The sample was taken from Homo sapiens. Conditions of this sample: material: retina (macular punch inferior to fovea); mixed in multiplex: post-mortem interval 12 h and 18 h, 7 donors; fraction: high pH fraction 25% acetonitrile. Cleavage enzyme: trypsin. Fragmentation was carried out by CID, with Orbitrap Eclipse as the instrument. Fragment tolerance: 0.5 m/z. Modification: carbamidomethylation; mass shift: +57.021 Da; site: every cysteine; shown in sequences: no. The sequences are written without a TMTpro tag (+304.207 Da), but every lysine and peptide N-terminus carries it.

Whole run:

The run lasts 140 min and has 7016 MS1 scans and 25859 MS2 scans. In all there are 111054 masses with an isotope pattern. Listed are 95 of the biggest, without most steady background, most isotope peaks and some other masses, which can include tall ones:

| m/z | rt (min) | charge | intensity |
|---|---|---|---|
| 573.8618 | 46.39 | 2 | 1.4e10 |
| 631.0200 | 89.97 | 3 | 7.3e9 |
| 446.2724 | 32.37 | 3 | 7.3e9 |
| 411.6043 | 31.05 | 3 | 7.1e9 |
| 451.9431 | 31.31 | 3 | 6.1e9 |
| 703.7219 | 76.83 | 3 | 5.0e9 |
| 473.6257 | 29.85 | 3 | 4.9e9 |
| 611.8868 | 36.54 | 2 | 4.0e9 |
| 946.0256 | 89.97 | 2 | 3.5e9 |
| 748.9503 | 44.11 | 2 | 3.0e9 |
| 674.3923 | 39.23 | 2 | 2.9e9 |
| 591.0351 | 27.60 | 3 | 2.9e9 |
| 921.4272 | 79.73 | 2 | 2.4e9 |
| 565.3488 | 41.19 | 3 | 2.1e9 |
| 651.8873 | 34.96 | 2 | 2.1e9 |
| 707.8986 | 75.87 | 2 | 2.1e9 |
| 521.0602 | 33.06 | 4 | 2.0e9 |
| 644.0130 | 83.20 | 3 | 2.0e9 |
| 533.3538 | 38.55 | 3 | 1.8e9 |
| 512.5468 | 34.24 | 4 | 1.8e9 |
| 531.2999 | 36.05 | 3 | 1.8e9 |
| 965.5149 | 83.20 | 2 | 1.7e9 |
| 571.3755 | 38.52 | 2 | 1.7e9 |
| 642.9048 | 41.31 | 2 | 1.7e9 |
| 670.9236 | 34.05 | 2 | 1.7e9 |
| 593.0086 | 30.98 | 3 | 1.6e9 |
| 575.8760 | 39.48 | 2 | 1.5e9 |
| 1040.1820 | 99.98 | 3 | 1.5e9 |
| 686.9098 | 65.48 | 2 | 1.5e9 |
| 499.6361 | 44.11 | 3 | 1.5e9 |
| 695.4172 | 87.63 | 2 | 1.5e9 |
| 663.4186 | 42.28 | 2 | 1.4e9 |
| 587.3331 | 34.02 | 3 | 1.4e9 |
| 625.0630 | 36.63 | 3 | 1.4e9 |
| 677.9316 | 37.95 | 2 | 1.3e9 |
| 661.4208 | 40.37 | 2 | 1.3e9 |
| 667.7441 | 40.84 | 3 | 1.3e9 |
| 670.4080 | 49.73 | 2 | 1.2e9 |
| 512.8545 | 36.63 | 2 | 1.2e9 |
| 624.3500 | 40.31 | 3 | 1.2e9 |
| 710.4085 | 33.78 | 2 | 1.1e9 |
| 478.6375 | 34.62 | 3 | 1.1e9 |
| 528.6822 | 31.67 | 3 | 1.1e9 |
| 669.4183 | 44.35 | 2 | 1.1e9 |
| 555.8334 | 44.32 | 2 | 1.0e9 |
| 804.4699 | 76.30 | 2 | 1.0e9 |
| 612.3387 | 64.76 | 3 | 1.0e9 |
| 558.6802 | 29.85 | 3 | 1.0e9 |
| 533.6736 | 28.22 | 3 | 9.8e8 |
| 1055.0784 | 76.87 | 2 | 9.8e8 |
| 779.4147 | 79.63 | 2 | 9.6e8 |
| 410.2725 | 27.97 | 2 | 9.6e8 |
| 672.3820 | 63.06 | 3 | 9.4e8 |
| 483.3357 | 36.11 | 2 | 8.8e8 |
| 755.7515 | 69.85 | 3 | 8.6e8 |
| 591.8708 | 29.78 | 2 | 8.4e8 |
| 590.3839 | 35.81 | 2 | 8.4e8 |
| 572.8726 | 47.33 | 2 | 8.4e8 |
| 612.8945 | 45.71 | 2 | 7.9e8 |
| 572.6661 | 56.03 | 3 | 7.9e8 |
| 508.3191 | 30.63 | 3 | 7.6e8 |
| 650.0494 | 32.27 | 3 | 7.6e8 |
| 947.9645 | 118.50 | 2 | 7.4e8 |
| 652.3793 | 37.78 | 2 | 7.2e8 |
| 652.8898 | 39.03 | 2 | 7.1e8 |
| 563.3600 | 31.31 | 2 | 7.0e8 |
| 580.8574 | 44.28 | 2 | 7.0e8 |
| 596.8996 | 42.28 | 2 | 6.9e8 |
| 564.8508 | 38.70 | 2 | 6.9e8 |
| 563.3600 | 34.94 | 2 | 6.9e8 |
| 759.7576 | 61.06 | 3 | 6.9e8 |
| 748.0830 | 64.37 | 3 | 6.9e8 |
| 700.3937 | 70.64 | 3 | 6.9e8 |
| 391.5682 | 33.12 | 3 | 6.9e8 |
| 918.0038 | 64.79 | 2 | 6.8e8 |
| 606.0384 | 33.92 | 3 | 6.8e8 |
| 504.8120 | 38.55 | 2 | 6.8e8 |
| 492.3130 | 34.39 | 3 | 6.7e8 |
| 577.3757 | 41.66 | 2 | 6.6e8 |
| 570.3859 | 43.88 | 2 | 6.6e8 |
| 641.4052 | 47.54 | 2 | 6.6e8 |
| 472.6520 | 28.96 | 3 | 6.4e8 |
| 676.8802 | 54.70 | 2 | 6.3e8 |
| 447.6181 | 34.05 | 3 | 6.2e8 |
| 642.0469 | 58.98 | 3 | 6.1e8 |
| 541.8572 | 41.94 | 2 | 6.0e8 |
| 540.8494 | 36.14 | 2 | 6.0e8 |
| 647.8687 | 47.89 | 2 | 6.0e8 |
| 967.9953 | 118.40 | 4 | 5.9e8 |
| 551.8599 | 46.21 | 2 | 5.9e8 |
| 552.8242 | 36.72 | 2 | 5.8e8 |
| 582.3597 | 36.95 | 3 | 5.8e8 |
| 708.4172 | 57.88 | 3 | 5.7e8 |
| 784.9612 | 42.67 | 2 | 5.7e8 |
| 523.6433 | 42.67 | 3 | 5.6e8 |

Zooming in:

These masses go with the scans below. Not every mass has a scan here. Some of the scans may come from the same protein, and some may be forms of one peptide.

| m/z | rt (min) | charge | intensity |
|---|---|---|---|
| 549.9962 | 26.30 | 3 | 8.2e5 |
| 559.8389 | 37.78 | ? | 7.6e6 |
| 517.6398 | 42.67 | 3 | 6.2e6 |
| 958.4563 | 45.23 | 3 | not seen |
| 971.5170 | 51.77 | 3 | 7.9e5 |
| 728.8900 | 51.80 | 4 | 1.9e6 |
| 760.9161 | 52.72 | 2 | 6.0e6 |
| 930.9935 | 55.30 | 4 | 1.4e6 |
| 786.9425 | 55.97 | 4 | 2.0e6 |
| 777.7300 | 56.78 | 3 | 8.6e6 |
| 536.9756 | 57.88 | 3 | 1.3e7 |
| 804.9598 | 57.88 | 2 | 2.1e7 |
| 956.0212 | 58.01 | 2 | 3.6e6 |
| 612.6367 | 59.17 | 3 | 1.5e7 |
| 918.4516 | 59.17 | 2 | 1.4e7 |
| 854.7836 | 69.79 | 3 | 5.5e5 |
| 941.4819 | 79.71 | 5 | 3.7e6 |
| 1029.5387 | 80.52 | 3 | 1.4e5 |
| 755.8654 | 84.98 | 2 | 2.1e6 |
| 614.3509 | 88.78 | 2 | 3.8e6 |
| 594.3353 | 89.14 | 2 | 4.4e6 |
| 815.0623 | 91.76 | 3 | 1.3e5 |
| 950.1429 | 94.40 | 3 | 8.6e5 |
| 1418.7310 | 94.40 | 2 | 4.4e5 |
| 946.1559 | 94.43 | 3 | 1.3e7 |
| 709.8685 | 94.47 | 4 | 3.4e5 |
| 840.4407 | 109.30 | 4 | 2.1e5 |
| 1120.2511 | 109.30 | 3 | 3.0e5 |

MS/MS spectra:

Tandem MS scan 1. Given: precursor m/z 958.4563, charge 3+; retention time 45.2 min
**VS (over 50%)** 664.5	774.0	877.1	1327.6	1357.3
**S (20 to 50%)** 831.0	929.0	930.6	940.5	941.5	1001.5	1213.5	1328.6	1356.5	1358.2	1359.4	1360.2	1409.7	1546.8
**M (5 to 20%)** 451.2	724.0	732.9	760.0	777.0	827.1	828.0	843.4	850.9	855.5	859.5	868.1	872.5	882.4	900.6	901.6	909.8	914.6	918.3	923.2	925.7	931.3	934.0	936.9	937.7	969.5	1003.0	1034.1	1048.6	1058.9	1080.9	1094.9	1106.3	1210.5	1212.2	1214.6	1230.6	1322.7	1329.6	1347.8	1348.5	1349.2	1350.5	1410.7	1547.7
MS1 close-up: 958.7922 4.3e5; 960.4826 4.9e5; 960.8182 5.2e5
Interpretation: SCESNSPFPVHPGTAECCTK
Est. probability: 99%
Source protein: Vitamin D-binding protein (GC, P02774)
Peak assignments: 451.2 is y1, 664.5 is y9^2, 732.9 is y10^2, 774.0 is b11^2, 831.0 is y12^2, 850.9 is b13^2, 872.5 is y4, 882.4 is b5, 936.9 is b15^2, 969.5 is b6, 1001.5 is y5, 1212.2 is b19^2, 1213.5 is b8, 1214.6 is b8+i, 1230.6 is y8, 1327.6 is y9, 1328.6 is y9+i, 1409.7 is b10, 1410.7 is b10+i, 1546.8 is b11, 1547.7 is b11+i

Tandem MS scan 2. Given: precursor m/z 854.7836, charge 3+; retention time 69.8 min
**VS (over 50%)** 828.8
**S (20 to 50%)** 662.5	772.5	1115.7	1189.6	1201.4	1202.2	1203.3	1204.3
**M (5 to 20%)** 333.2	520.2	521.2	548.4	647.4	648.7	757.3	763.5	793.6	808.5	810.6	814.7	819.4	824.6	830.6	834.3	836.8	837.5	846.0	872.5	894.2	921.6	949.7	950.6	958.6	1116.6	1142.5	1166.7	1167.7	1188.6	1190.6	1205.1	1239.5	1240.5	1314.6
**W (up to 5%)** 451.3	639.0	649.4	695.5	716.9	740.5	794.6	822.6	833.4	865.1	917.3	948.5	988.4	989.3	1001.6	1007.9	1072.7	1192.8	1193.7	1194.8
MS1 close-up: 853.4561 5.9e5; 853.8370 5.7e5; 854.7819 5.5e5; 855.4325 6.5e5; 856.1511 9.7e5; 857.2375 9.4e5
Interpretation: NLN(deam)EKDYELLCLDGTR
Est. probability: 80%
Could also be: N(deam)LNEKDYELLCLDGTR, probability 20%
Source protein: Serotransferrin (TF, P02787)
Peak assignments, taking the likeliest candidate: 333.2 is y3, 647.4 is b3, 662.5 is b6^2, 808.5 is b8^2, 834.3 is y7, 865.1 is b9^2, 894.2 is y12^2, 921.6 is b10^2, 958.6 is y13^2, 1001.6 is b11^2, 1072.7 is y15^2, 1115.7 is b13^2, 1239.5 is y10, 1240.5 is y10+i

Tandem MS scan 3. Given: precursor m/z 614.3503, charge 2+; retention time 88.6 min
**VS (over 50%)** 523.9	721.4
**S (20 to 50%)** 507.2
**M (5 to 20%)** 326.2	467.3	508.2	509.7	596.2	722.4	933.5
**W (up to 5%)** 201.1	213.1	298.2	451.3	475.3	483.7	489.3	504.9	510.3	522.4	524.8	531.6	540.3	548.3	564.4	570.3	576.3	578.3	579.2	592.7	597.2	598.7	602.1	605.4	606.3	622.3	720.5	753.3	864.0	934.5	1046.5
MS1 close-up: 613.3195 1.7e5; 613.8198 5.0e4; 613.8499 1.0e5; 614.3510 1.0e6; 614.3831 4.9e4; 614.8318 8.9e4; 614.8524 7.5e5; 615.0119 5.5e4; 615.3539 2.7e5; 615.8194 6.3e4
Interpretation: AVFVPDIY
Est. probability: 99%
Source protein: E3 UFM1-protein ligase 1 (UFL1, O94874)
Peak assignments: 475.3 is b2, 507.2 is y4, 508.2 is y4+i, 721.4 is b4, 722.4 is b4+i, 753.3 is y6, 933.5 is b6, 934.5 is b6+i

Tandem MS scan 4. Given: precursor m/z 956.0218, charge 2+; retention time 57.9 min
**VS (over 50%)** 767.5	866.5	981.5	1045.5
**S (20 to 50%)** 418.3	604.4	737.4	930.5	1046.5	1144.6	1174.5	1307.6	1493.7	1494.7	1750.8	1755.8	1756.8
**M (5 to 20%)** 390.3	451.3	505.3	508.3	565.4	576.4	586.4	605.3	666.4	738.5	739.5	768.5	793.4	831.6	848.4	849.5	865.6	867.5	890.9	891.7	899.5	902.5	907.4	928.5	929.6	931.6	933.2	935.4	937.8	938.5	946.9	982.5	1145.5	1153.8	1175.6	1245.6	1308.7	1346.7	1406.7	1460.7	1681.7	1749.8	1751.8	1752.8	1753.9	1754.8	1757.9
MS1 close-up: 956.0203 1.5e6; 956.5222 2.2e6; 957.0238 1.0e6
Interpretation: ISVYYN(deam)EATGGK
Est. probability: 99%
Source protein: Tubulin beta chain (TUBB, P07437)
Peak assignments: 390.3 is a1, 418.3 is b1, 451.3 is y1, 505.3 is b2, 508.3 is y2, 565.4 is y3, 576.4 is a3, 586.4 is b3-H2O, 604.4 is b3, 605.3 is b3+i, 666.4 is y4, 737.4 is y5, 738.5 is y5+i, 767.5 is b4, 768.5 is b4+i, 848.4 is y6-H2O, 866.5 is y6, 867.5 is y6+i, 902.5 is a5, 930.5 is b5, 931.6 is b5+i, 946.9 is precursor-H2O^2, 981.5 is y7, 982.5 is y7+i, 1045.5 is b6, 1046.5 is b6+i, 1144.6 is y8, 1145.5 is y8+i, 1174.5 is b7, 1175.6 is b7+i, 1245.6 is b8, 1307.6 is y9, 1308.7 is y9+i, 1346.7 is b9, 1406.7 is y10, 1460.7 is b11, 1493.7 is y11, 1494.7 is y11+i

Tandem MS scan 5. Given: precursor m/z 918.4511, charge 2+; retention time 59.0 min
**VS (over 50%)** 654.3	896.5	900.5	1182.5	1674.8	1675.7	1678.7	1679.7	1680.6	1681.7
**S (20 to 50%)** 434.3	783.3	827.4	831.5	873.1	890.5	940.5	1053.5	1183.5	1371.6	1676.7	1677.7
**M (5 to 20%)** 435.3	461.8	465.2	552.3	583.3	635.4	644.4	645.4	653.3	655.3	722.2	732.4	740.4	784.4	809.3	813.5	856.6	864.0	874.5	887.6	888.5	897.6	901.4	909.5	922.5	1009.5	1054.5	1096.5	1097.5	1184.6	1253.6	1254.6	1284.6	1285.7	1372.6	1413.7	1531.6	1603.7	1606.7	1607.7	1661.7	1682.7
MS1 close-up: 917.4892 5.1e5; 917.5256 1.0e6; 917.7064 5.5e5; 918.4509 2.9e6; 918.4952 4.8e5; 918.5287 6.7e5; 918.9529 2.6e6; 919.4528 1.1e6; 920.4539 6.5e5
Interpretation: CSTSSLLEACTFR
Est. probability: 99%
Source protein: Serotransferrin (TF, P02787)
Peak assignments: 465.2 is b1, 552.3 is b2, 583.3 is y4, 635.4 is b3-H2O, 653.3 is b3, 654.3 is y5, 655.3 is y5+i, 722.2 is b4-H2O, 740.4 is b4, 783.3 is y6, 784.4 is y6+i, 809.3 is b5-H2O, 827.4 is b5, 896.5 is y7, 897.6 is y7+i, 909.5 is precursor-H2O^2, 922.5 is b6-H2O, 940.5 is b6, 1009.5 is y8, 1053.5 is b7, 1054.5 is b7+i, 1096.5 is y9, 1097.5 is y9+i, 1182.5 is b8, 1183.5 is y10, 1184.6 is y10+i, 1253.6 is b9, 1254.6 is b9+i, 1284.6 is y11, 1285.7 is y11+i, 1371.6 is y12, 1372.6 is y12+i, 1413.7 is b10, 1661.7 is b12

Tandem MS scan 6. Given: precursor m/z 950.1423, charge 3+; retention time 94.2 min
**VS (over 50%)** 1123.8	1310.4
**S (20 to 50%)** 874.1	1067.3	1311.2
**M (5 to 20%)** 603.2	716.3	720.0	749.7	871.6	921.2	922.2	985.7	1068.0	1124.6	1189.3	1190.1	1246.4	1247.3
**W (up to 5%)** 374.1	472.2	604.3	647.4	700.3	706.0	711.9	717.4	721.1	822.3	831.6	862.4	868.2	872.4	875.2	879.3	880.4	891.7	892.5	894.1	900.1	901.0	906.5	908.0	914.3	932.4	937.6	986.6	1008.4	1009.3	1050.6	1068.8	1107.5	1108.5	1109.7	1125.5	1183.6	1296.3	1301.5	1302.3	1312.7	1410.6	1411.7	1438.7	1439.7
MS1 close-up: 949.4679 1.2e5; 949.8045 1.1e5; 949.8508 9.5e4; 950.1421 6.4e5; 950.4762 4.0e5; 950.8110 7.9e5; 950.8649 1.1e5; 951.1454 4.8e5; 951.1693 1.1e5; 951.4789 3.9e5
Interpretation: AVYLGELPHDQDVVEYIMNQPN
Est. probability: 99%
Source protein: UDP-glucose:glycoprotein glucosyltransferase 1 (UGGT1, Q9NYU2)
Peak assignments: 472.2 is y4, 603.2 is y5, 604.3 is y5+i, 716.3 is y6, 717.4 is y6+i, 871.6 is b13^2, 879.3 is y7, 880.4 is y7+i, 900.1 is y15^2, 921.2 is b14^2, 985.7 is b15^2, 1008.4 is y8, 1009.3 is y8+i, 1050.6 is b7, 1067.3 is b16^2, 1107.5 is y9, 1108.5 is y9+i, 1123.8 is b17^2, 1189.3 is b18^2, 1246.4 is b19^2, 1310.4 is b20^2

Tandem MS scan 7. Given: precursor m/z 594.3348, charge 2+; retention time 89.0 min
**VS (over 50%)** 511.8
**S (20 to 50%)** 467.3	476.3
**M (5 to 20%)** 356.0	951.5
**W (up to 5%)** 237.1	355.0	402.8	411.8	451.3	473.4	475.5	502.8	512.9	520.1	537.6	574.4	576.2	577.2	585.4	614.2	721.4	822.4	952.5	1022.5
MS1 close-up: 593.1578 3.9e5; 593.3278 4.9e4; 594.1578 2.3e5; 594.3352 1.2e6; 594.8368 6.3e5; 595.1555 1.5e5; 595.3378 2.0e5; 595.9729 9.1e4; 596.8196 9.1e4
Interpretation: GVIFTEAF
Est. probability: 99%
Source protein: E3 UFM1-protein ligase 1 (UFL1, O94874)
Peak assignments: 237.1 is y2, 467.3 is y4, 574.4 is b3, 585.4 is precursor-H2O^2, 721.4 is b4, 822.4 is b5, 951.5 is b6, 952.5 is b6+i, 1022.5 is b7

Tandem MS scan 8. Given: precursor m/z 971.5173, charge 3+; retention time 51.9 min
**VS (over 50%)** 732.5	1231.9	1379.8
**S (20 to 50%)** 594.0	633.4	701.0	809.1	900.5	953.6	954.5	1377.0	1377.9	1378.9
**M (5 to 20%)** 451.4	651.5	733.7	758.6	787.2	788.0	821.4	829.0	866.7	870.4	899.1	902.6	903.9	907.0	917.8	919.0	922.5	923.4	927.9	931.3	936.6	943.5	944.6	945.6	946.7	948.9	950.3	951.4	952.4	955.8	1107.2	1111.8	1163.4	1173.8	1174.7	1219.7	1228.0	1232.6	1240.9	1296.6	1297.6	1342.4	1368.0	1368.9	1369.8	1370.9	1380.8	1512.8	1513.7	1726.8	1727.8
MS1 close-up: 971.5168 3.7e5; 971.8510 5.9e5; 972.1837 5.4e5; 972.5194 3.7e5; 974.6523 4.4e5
Interpretation: GLSQMTTSADTDVDTSKDK
Est. probability: 99%
Source protein: Beta-adducin (ADD2, P35612)
Peak assignments: 451.4 is y1, 594.0 is y5^2, 651.5 is y6^2, 701.0 is y7^2, 758.6 is y8^2, 809.1 is y9^2, 821.4 is b5, 866.7 is y10^2, 922.5 is b6, 936.6 is y12-H2O^2, 945.6 is y12^2, 948.9 is b16-H2O^2, 1111.8 is y15^2, 1219.7 is y17^2, 1231.9 is b18^2, 1296.6 is b10, 1297.6 is b10+i, 1512.8 is b12, 1513.7 is b12+i, 1726.8 is b14, 1727.8 is b14+i

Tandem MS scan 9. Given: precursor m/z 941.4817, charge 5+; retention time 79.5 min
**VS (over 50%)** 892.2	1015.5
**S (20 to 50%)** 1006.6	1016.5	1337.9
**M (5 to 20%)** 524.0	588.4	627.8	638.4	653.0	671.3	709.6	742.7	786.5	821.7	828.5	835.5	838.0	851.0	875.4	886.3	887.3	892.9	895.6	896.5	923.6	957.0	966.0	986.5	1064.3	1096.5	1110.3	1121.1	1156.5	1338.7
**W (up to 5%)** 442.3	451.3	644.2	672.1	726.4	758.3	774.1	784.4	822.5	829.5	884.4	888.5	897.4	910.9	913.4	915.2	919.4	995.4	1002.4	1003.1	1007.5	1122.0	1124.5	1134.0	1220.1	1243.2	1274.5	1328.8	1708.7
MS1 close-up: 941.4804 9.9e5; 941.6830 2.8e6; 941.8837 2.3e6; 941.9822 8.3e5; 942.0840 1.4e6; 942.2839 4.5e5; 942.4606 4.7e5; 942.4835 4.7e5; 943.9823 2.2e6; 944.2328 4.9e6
Interpretation: GDEDTKDDSEETVPNPFSQLTDQELEEYKK
Est. probability: 99%
Source protein: Beta-adducin (ADD2, P35612)
Peak assignments: 442.3 is y2^2, 451.3 is y1, 524.0 is y3^2, 653.0 is y5^2, 709.6 is y6^2, 774.1 is y7^2, 786.5 is b9^2, 821.7 is y15^3, 838.0 is y8^2, 851.0 is b10^2, 892.2 is y17^3, 895.6 is y9^2, 957.0 is b12-H2O^2, 966.0 is b12^2, 1006.6 is b13-H2O^2, 1015.5 is b13^2, 1064.3 is b14^2, 1110.3 is y13^2, 1121.1 is b15^2, 1243.2 is b17^2, 1337.9 is y17^2

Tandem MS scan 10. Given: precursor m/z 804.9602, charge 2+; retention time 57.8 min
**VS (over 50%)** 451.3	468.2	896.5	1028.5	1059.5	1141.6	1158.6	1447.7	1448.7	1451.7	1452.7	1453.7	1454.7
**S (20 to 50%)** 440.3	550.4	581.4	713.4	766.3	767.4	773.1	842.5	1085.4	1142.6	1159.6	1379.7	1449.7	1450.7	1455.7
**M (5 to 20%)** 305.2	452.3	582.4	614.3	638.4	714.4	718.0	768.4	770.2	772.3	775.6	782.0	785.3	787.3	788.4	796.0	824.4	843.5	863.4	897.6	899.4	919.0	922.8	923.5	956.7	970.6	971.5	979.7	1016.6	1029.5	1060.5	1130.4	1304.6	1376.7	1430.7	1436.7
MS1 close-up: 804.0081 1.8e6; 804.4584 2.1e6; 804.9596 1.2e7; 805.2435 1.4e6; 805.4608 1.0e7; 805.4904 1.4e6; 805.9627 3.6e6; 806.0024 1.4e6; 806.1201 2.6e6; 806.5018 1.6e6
Interpretation: YLGEEYVK
Est. probability: 99%
Source protein: Serotransferrin (TF, P02787)
Peak assignments: 440.3 is a1, 451.3 is y1, 452.3 is y1+i, 468.2 is b1, 550.4 is y2, 581.4 is b2, 582.4 is b2+i, 638.4 is b3, 713.4 is y3, 714.4 is y3+i, 767.4 is b4, 768.4 is b4+i, 796.0 is precursor-H2O^2, 824.4 is y4-H2O, 842.5 is y4, 843.5 is y4+i, 896.5 is b5, 897.6 is b5+i, 971.5 is y5, 1028.5 is y6, 1029.5 is y6+i, 1059.5 is b6, 1060.5 is b6+i, 1141.6 is y7, 1142.6 is y7+i, 1158.6 is b7, 1159.6 is b7+i

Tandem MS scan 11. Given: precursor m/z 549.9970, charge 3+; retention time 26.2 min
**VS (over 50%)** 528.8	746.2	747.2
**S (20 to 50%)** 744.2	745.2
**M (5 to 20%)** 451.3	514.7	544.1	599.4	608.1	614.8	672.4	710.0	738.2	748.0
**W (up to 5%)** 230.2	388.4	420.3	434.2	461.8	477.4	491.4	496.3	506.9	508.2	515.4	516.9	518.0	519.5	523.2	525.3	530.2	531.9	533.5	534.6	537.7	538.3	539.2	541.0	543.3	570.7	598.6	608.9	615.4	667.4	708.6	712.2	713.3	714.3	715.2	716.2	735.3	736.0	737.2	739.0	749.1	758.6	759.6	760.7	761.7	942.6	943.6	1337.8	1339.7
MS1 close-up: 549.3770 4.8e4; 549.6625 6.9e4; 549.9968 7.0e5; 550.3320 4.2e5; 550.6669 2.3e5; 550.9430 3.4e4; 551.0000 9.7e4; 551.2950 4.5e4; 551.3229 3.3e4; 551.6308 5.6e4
Interpretation: NIHGVSREK
Est. probability: 55%
Source protein: NEDD4-binding protein 2-like 1 (N4BP2L1, Q5TBK1), if the peptide is right
Peak assignments: 451.3 is y1, 544.1 is precursor-H2O^3, 599.4 is b8^2

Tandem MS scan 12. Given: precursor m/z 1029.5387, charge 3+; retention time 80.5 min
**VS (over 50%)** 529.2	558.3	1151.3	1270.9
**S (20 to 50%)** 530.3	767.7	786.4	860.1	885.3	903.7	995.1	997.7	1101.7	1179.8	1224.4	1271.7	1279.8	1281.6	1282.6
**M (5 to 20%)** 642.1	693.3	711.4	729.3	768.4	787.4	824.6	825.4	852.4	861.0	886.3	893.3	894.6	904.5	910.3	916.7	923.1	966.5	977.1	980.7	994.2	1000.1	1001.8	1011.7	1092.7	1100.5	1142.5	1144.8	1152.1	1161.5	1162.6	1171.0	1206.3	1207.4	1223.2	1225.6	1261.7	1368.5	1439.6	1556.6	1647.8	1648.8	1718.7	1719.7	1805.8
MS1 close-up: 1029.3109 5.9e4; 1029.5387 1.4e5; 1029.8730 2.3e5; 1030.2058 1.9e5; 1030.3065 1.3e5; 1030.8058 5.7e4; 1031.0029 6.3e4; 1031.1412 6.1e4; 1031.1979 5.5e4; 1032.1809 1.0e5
Interpretation: GPVPSTSGISSEMLASGPIEVGSLPAGER
Est. probability: 90%
Source protein: Ubiquitin carboxyl-terminal hydrolase 19 (USP19, O94966)
Peak assignments: 529.2 is y5, 558.3 is b3, 642.1 is y6, 711.4 is y15-H2O^2 or y7-H2O, 729.3 is y7, 786.4 is y8, 787.4 is y8+i, 824.6 is b14^2, 860.1 is b15^2, 885.3 is y9, 886.3 is y9+i, 894.6 is b16-H2O^2, 903.7 is b16^2, 923.1 is b17-H2O^2, 980.7 is b18^2, 994.2 is y20^2, 1092.7 is b20-H2O^2, 1100.5 is b9, 1101.7 is b20^2, 1151.3 is b21^2, 1179.8 is b22^2, 1223.2 is b23^2, 1224.4 is y12, 1225.6 is y12+i, 1270.9 is b24-H2O^2, 1279.8 is b24^2, 1281.6 is y13, 1282.6 is y13+i, 1368.5 is y14, 1439.6 is y15, 1647.8 is b14, 1718.7 is b15, 1719.7 is b15+i, 1805.8 is b16

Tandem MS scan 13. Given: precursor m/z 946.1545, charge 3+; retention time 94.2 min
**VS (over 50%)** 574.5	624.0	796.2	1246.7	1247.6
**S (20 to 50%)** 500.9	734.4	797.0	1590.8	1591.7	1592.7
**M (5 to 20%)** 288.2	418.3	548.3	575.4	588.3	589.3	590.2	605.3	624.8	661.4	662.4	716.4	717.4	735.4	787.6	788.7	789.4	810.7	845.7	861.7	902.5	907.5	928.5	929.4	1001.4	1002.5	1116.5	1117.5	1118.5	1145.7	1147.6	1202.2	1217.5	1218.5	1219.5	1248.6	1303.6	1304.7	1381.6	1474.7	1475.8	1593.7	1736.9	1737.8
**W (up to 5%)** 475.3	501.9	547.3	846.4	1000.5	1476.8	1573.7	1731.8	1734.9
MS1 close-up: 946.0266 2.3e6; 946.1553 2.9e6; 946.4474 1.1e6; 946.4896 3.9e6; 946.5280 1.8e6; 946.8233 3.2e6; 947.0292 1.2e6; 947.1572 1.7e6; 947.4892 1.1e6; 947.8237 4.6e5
Interpretation: IENPNQFVPLYTDPQEVLEMR
Est. probability: 99%
Source protein: Beta-adducin (ADD2, P35612)
Peak assignments: 288.2 is y2-H2O, 418.3 is b1, 500.9 is b6^2, 547.3 is b2, 548.3 is y4, 574.5 is b7^2, 624.0 is b8^2, 661.4 is b3, 662.4 is b3+i, 796.2 is y13^2, 810.7 is b11^2, 845.7 is y14^2, 1000.5 is b6, 1001.4 is y8, 1002.5 is y8+i, 1116.5 is y9, 1147.6 is b7, 1217.5 is y10, 1246.7 is b8, 1247.6 is b8+i, 1590.8 is y13

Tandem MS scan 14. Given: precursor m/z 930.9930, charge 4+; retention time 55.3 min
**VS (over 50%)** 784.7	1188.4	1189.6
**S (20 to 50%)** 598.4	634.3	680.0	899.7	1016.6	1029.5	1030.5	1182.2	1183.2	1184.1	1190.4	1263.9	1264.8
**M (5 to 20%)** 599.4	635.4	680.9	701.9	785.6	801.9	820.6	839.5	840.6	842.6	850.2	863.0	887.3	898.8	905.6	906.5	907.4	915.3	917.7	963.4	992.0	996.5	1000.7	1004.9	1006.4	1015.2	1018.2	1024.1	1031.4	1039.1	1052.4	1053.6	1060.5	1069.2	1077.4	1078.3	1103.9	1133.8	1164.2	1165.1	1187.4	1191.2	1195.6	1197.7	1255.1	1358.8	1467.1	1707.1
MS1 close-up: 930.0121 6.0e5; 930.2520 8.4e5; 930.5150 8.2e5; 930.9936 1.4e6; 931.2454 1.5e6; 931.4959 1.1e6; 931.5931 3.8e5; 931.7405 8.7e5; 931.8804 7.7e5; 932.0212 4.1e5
Interpretation: KTGQGDYPLNNELDKEQEDVASTTR
Est. probability: 98%
Source protein: E3 UFM1-protein ligase 1 (UFL1, O94874)
Peak assignments: 598.4 is b6^2, 634.3 is y6, 635.4 is y6+i, 680.0 is b7^2, 784.7 is y11^2 or b9^2, 820.6 is b2-H2O, 863.0 is b15^3, 898.8 is y13^2 or b11^2, 1006.4 is y9, 1077.4 is y16^2 or b14^2, 1133.8 is y17^2, 1182.2 is y18^2, 1195.6 is b6, 1263.9 is y19^2, 1358.8 is b7

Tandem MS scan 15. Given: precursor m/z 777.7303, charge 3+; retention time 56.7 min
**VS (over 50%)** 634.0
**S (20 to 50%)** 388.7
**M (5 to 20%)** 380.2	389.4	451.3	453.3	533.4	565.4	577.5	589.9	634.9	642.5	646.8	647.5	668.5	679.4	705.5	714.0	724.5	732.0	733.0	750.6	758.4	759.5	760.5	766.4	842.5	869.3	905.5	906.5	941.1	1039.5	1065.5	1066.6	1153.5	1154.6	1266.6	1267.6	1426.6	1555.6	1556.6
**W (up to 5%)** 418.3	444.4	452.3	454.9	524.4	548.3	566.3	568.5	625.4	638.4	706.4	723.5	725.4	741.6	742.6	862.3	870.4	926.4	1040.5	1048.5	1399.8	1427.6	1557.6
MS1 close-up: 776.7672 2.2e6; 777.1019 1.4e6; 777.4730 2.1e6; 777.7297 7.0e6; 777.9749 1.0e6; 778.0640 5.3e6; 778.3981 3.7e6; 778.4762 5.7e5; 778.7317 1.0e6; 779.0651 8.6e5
Interpretation: LCM(ox)GSGLNLCEPNNK
Est. probability: 99%
Source protein: Serotransferrin (TF, P02787)
Peak assignments: 388.7 is y4^2, 418.3 is b1, 451.3 is y1, 452.3 is y1+i, 453.3 is y5^2, 533.4 is y6^2, 548.3 is y2-NH3, 565.4 is y2, 566.3 is y2+i, 577.5 is b8^2, 589.9 is y7^2, 634.0 is b9^2, 646.8 is y8^2, 679.4 is y3, 714.0 is b10^2, 725.4 is b3, 732.0 is y10^2, 758.4 is y4-H2O, 759.5 is y4-NH3, 760.5 is y4-NH3+i, 766.4 is y11-H2O^2, 869.3 is b5, 870.4 is b5+i, 905.5 is y5, 906.5 is y5+i, 926.4 is b6, 941.1 is b14^2, 1039.5 is b7, 1040.5 is b7+i, 1048.5 is y6-NH3, 1065.5 is y6, 1066.6 is y6+i, 1153.5 is b8, 1154.6 is b8+i, 1266.6 is b9, 1267.6 is b9+i, 1426.6 is b10, 1427.6 is b10+i, 1555.6 is b11, 1556.6 is b11+i

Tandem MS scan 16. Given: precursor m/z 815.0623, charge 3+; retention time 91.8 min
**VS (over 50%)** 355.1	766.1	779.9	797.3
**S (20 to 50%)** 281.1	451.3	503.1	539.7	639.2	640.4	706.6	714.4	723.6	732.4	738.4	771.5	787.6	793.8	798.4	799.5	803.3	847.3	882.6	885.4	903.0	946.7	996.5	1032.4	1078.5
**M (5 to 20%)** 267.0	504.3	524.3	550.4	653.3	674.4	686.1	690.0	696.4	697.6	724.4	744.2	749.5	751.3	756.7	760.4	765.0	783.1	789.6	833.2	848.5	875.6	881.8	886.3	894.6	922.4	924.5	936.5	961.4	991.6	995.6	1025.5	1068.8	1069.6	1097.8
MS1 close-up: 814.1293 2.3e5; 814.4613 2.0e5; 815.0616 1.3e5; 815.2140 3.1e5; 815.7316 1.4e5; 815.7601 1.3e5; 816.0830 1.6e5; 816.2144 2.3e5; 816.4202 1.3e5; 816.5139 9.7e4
Interpretation: DYLDLTASNNFFVDDYAR
Est. probability: 90%
Source protein: UDP-glucose:glycoprotein glucosyltransferase 1 (UGGT1, Q9NYU2)
Peak assignments: 524.3 is y4, 639.2 is y5, 674.4 is y11^2, 696.4 is b3, 706.6 is b10^2, 738.4 is y6, 760.4 is y13^2, 779.9 is b11^2, 885.4 is y7, 886.3 is y7+i, 903.0 is b13^2, 924.5 is b5, 1025.5 is b6, 1032.4 is y8, 1078.5 is b7-H2O

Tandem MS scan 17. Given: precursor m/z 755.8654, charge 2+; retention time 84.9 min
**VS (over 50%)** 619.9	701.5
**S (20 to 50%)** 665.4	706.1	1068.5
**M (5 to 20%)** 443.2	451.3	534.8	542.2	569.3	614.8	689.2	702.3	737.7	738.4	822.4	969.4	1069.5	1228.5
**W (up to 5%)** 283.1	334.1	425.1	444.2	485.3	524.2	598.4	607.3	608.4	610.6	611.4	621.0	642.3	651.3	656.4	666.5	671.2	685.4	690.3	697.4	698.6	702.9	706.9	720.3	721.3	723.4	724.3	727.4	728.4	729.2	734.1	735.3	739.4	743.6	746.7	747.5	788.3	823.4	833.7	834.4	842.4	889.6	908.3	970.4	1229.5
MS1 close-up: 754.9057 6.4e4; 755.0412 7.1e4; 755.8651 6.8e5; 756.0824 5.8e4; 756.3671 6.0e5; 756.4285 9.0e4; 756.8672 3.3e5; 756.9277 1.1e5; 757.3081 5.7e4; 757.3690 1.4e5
Interpretation: TAMDVFVCTY
Est. probability: 99%
Source protein: Vitamin D-binding protein (GC, P02774)
Peak assignments: 283.1 is y2, 425.1 is y3-H2O, 443.2 is y3, 444.2 is y3+i, 524.2 is y4-H2O, 542.2 is y4, 608.4 is b3, 689.2 is y5, 690.3 is y5+i, 723.4 is b4, 822.4 is b5, 823.4 is b5+i, 969.4 is b6, 970.4 is b6+i, 1068.5 is b7, 1069.5 is b7+i, 1228.5 is b8, 1229.5 is b8+i

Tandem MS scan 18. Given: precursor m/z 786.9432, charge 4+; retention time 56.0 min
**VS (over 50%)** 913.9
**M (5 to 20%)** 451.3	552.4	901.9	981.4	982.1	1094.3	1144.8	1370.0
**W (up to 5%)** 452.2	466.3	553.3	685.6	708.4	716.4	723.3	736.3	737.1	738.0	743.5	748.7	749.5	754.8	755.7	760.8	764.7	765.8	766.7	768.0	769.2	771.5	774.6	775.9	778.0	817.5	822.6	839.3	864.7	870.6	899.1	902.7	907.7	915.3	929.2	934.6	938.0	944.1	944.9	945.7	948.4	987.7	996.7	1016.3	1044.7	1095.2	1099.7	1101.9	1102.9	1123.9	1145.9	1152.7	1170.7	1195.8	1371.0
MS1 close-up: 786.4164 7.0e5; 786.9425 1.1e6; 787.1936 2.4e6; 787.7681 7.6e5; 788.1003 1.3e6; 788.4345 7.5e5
Interpretation: no peptide assigned

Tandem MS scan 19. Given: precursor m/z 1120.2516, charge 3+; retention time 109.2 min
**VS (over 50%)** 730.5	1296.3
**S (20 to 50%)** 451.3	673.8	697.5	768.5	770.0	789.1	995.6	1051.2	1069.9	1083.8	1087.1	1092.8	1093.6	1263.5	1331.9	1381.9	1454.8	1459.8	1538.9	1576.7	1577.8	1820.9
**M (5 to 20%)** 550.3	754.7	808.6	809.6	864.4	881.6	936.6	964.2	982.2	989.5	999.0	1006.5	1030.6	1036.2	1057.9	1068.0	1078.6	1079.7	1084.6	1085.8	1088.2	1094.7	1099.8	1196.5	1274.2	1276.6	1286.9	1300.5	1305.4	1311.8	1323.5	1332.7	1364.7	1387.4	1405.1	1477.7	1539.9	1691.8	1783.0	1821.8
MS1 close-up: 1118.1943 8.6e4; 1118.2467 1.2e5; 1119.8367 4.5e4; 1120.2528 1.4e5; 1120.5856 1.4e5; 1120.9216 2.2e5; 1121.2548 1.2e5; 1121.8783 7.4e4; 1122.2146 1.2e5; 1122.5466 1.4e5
Interpretation: EEMAVAADAATLVDEPESMVNLAFVK
Est. probability: 99%
Source protein: Ubiquitin carboxyl-terminal hydrolase 19 (USP19, O94966)
Peak assignments: 451.3 is y1, 550.3 is y2, 697.5 is y3, 768.5 is y4, 770.0 is y11^2, 789.1 is b13^2, 864.4 is b5, 881.6 is y5, 995.6 is y6, 1006.5 is b7, 1263.5 is b10, 1296.3 is b22^2, 1331.9 is b23^2, 1364.7 is b11, 1405.1 is b24^2, 1454.8 is b25^2, 1459.8 is b12-H2O, 1477.7 is b12, 1538.9 is y11, 1539.9 is y11+i, 1576.7 is b13, 1577.8 is b13+i, 1691.8 is b14, 1783.0 is y13, 1820.9 is b15, 1821.8 is b15+i

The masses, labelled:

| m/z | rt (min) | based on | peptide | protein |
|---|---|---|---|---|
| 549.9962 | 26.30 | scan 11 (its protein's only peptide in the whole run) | NIHGVSREK (uncertain) | N4BP2L1, if the peptide is right (rests on one peptide) |
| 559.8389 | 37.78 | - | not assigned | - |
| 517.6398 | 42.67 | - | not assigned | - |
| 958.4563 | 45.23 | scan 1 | SCESNSPFPVHPGTAECCTK | GC |
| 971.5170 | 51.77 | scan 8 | GLSQMTTSADTDVDTSKDK | ADD2 |
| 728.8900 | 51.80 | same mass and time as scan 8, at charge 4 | GLSQMTTSADTDVDTSKDK | ADD2 |
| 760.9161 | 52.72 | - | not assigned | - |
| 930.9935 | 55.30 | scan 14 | KTGQGDYPLNNELDKEQEDVASTTR | UFL1 |
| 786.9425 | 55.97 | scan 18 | not assigned | - |
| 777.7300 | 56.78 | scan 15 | LCM(ox)GSGLNLCEPNNK | TF |
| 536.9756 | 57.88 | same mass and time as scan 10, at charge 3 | YLGEEYVK | TF |
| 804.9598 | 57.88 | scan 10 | YLGEEYVK | TF |
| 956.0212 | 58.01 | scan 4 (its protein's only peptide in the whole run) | ISVYYN(deam)EATGGK | TUBB (rests on one peptide) |
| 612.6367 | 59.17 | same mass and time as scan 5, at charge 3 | CSTSSLLEACTFR | TF |
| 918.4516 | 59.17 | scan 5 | CSTSSLLEACTFR | TF |
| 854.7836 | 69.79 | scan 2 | NLN(deam)EKDYELLCLDGTR (site uncertain) | TF |
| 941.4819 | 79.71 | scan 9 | GDEDTKDDSEETVPNPFSQLTDQELEEYKK | ADD2 |
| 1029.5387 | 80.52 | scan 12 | GPVPSTSGISSEMLASGPIEVGSLPAGER | USP19 |
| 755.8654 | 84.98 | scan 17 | TAMDVFVCTY | GC |
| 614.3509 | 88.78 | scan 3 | AVFVPDIY | UFL1 |
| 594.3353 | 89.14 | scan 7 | GVIFTEAF | UFL1 |
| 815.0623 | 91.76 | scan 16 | DYLDLTASNNFFVDDYAR | UGGT1 |
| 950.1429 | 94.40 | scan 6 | AVYLGELPHDQDVVEYIMNQPN | UGGT1 |
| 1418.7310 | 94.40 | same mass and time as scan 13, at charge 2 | IENPNQFVPLYTDPQEVLEMR | ADD2 |
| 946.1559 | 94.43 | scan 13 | IENPNQFVPLYTDPQEVLEMR | ADD2 |
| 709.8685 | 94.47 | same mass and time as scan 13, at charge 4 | IENPNQFVPLYTDPQEVLEMR | ADD2 |
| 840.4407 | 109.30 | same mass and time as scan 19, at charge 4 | EEMAVAADAATLVDEPESMVNLAFVK | USP19 |
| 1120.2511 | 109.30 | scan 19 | EEMAVAADAATLVDEPESMVNLAFVK | USP19 |

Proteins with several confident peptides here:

- Scans 1 and 17: 2 peptides of Vitamin D-binding protein (GC, P02774). These scans cover residues 95-114 and 304-313 of its 474 residues.
- Scans 2, 5, 10 and 15: 4 peptides of Serotransferrin (TF, P02787). These scans cover residues 516-530, 572-587, 669-676 and 684-696 of its 698 residues.
- Scans 3, 7 and 14: 3 peptides of E3 UFM1-protein ligase 1 (UFL1, O94874). These scans cover residues 175-182, 242-249 and 745-769 of its 794 residues.
- Scans 6 and 16: 2 peptides of UDP-glucose:glycoprotein glucosyltransferase 1 (UGGT1, Q9NYU2). These scans cover residues 669-690 and 705-722 of its 1555 residues.
- Scans 8, 9 and 13: 3 peptides of Beta-adducin (ADD2, P35612). These scans cover residues 479-499, 541-570 and 665-683 of its 726 residues.
- Scans 12 and 19: 2 peptides of Ubiquitin carboxyl-terminal hydrolase 19 (USP19, O94966). These scans cover residues 261-286 and 936-964 of its 1318 residues.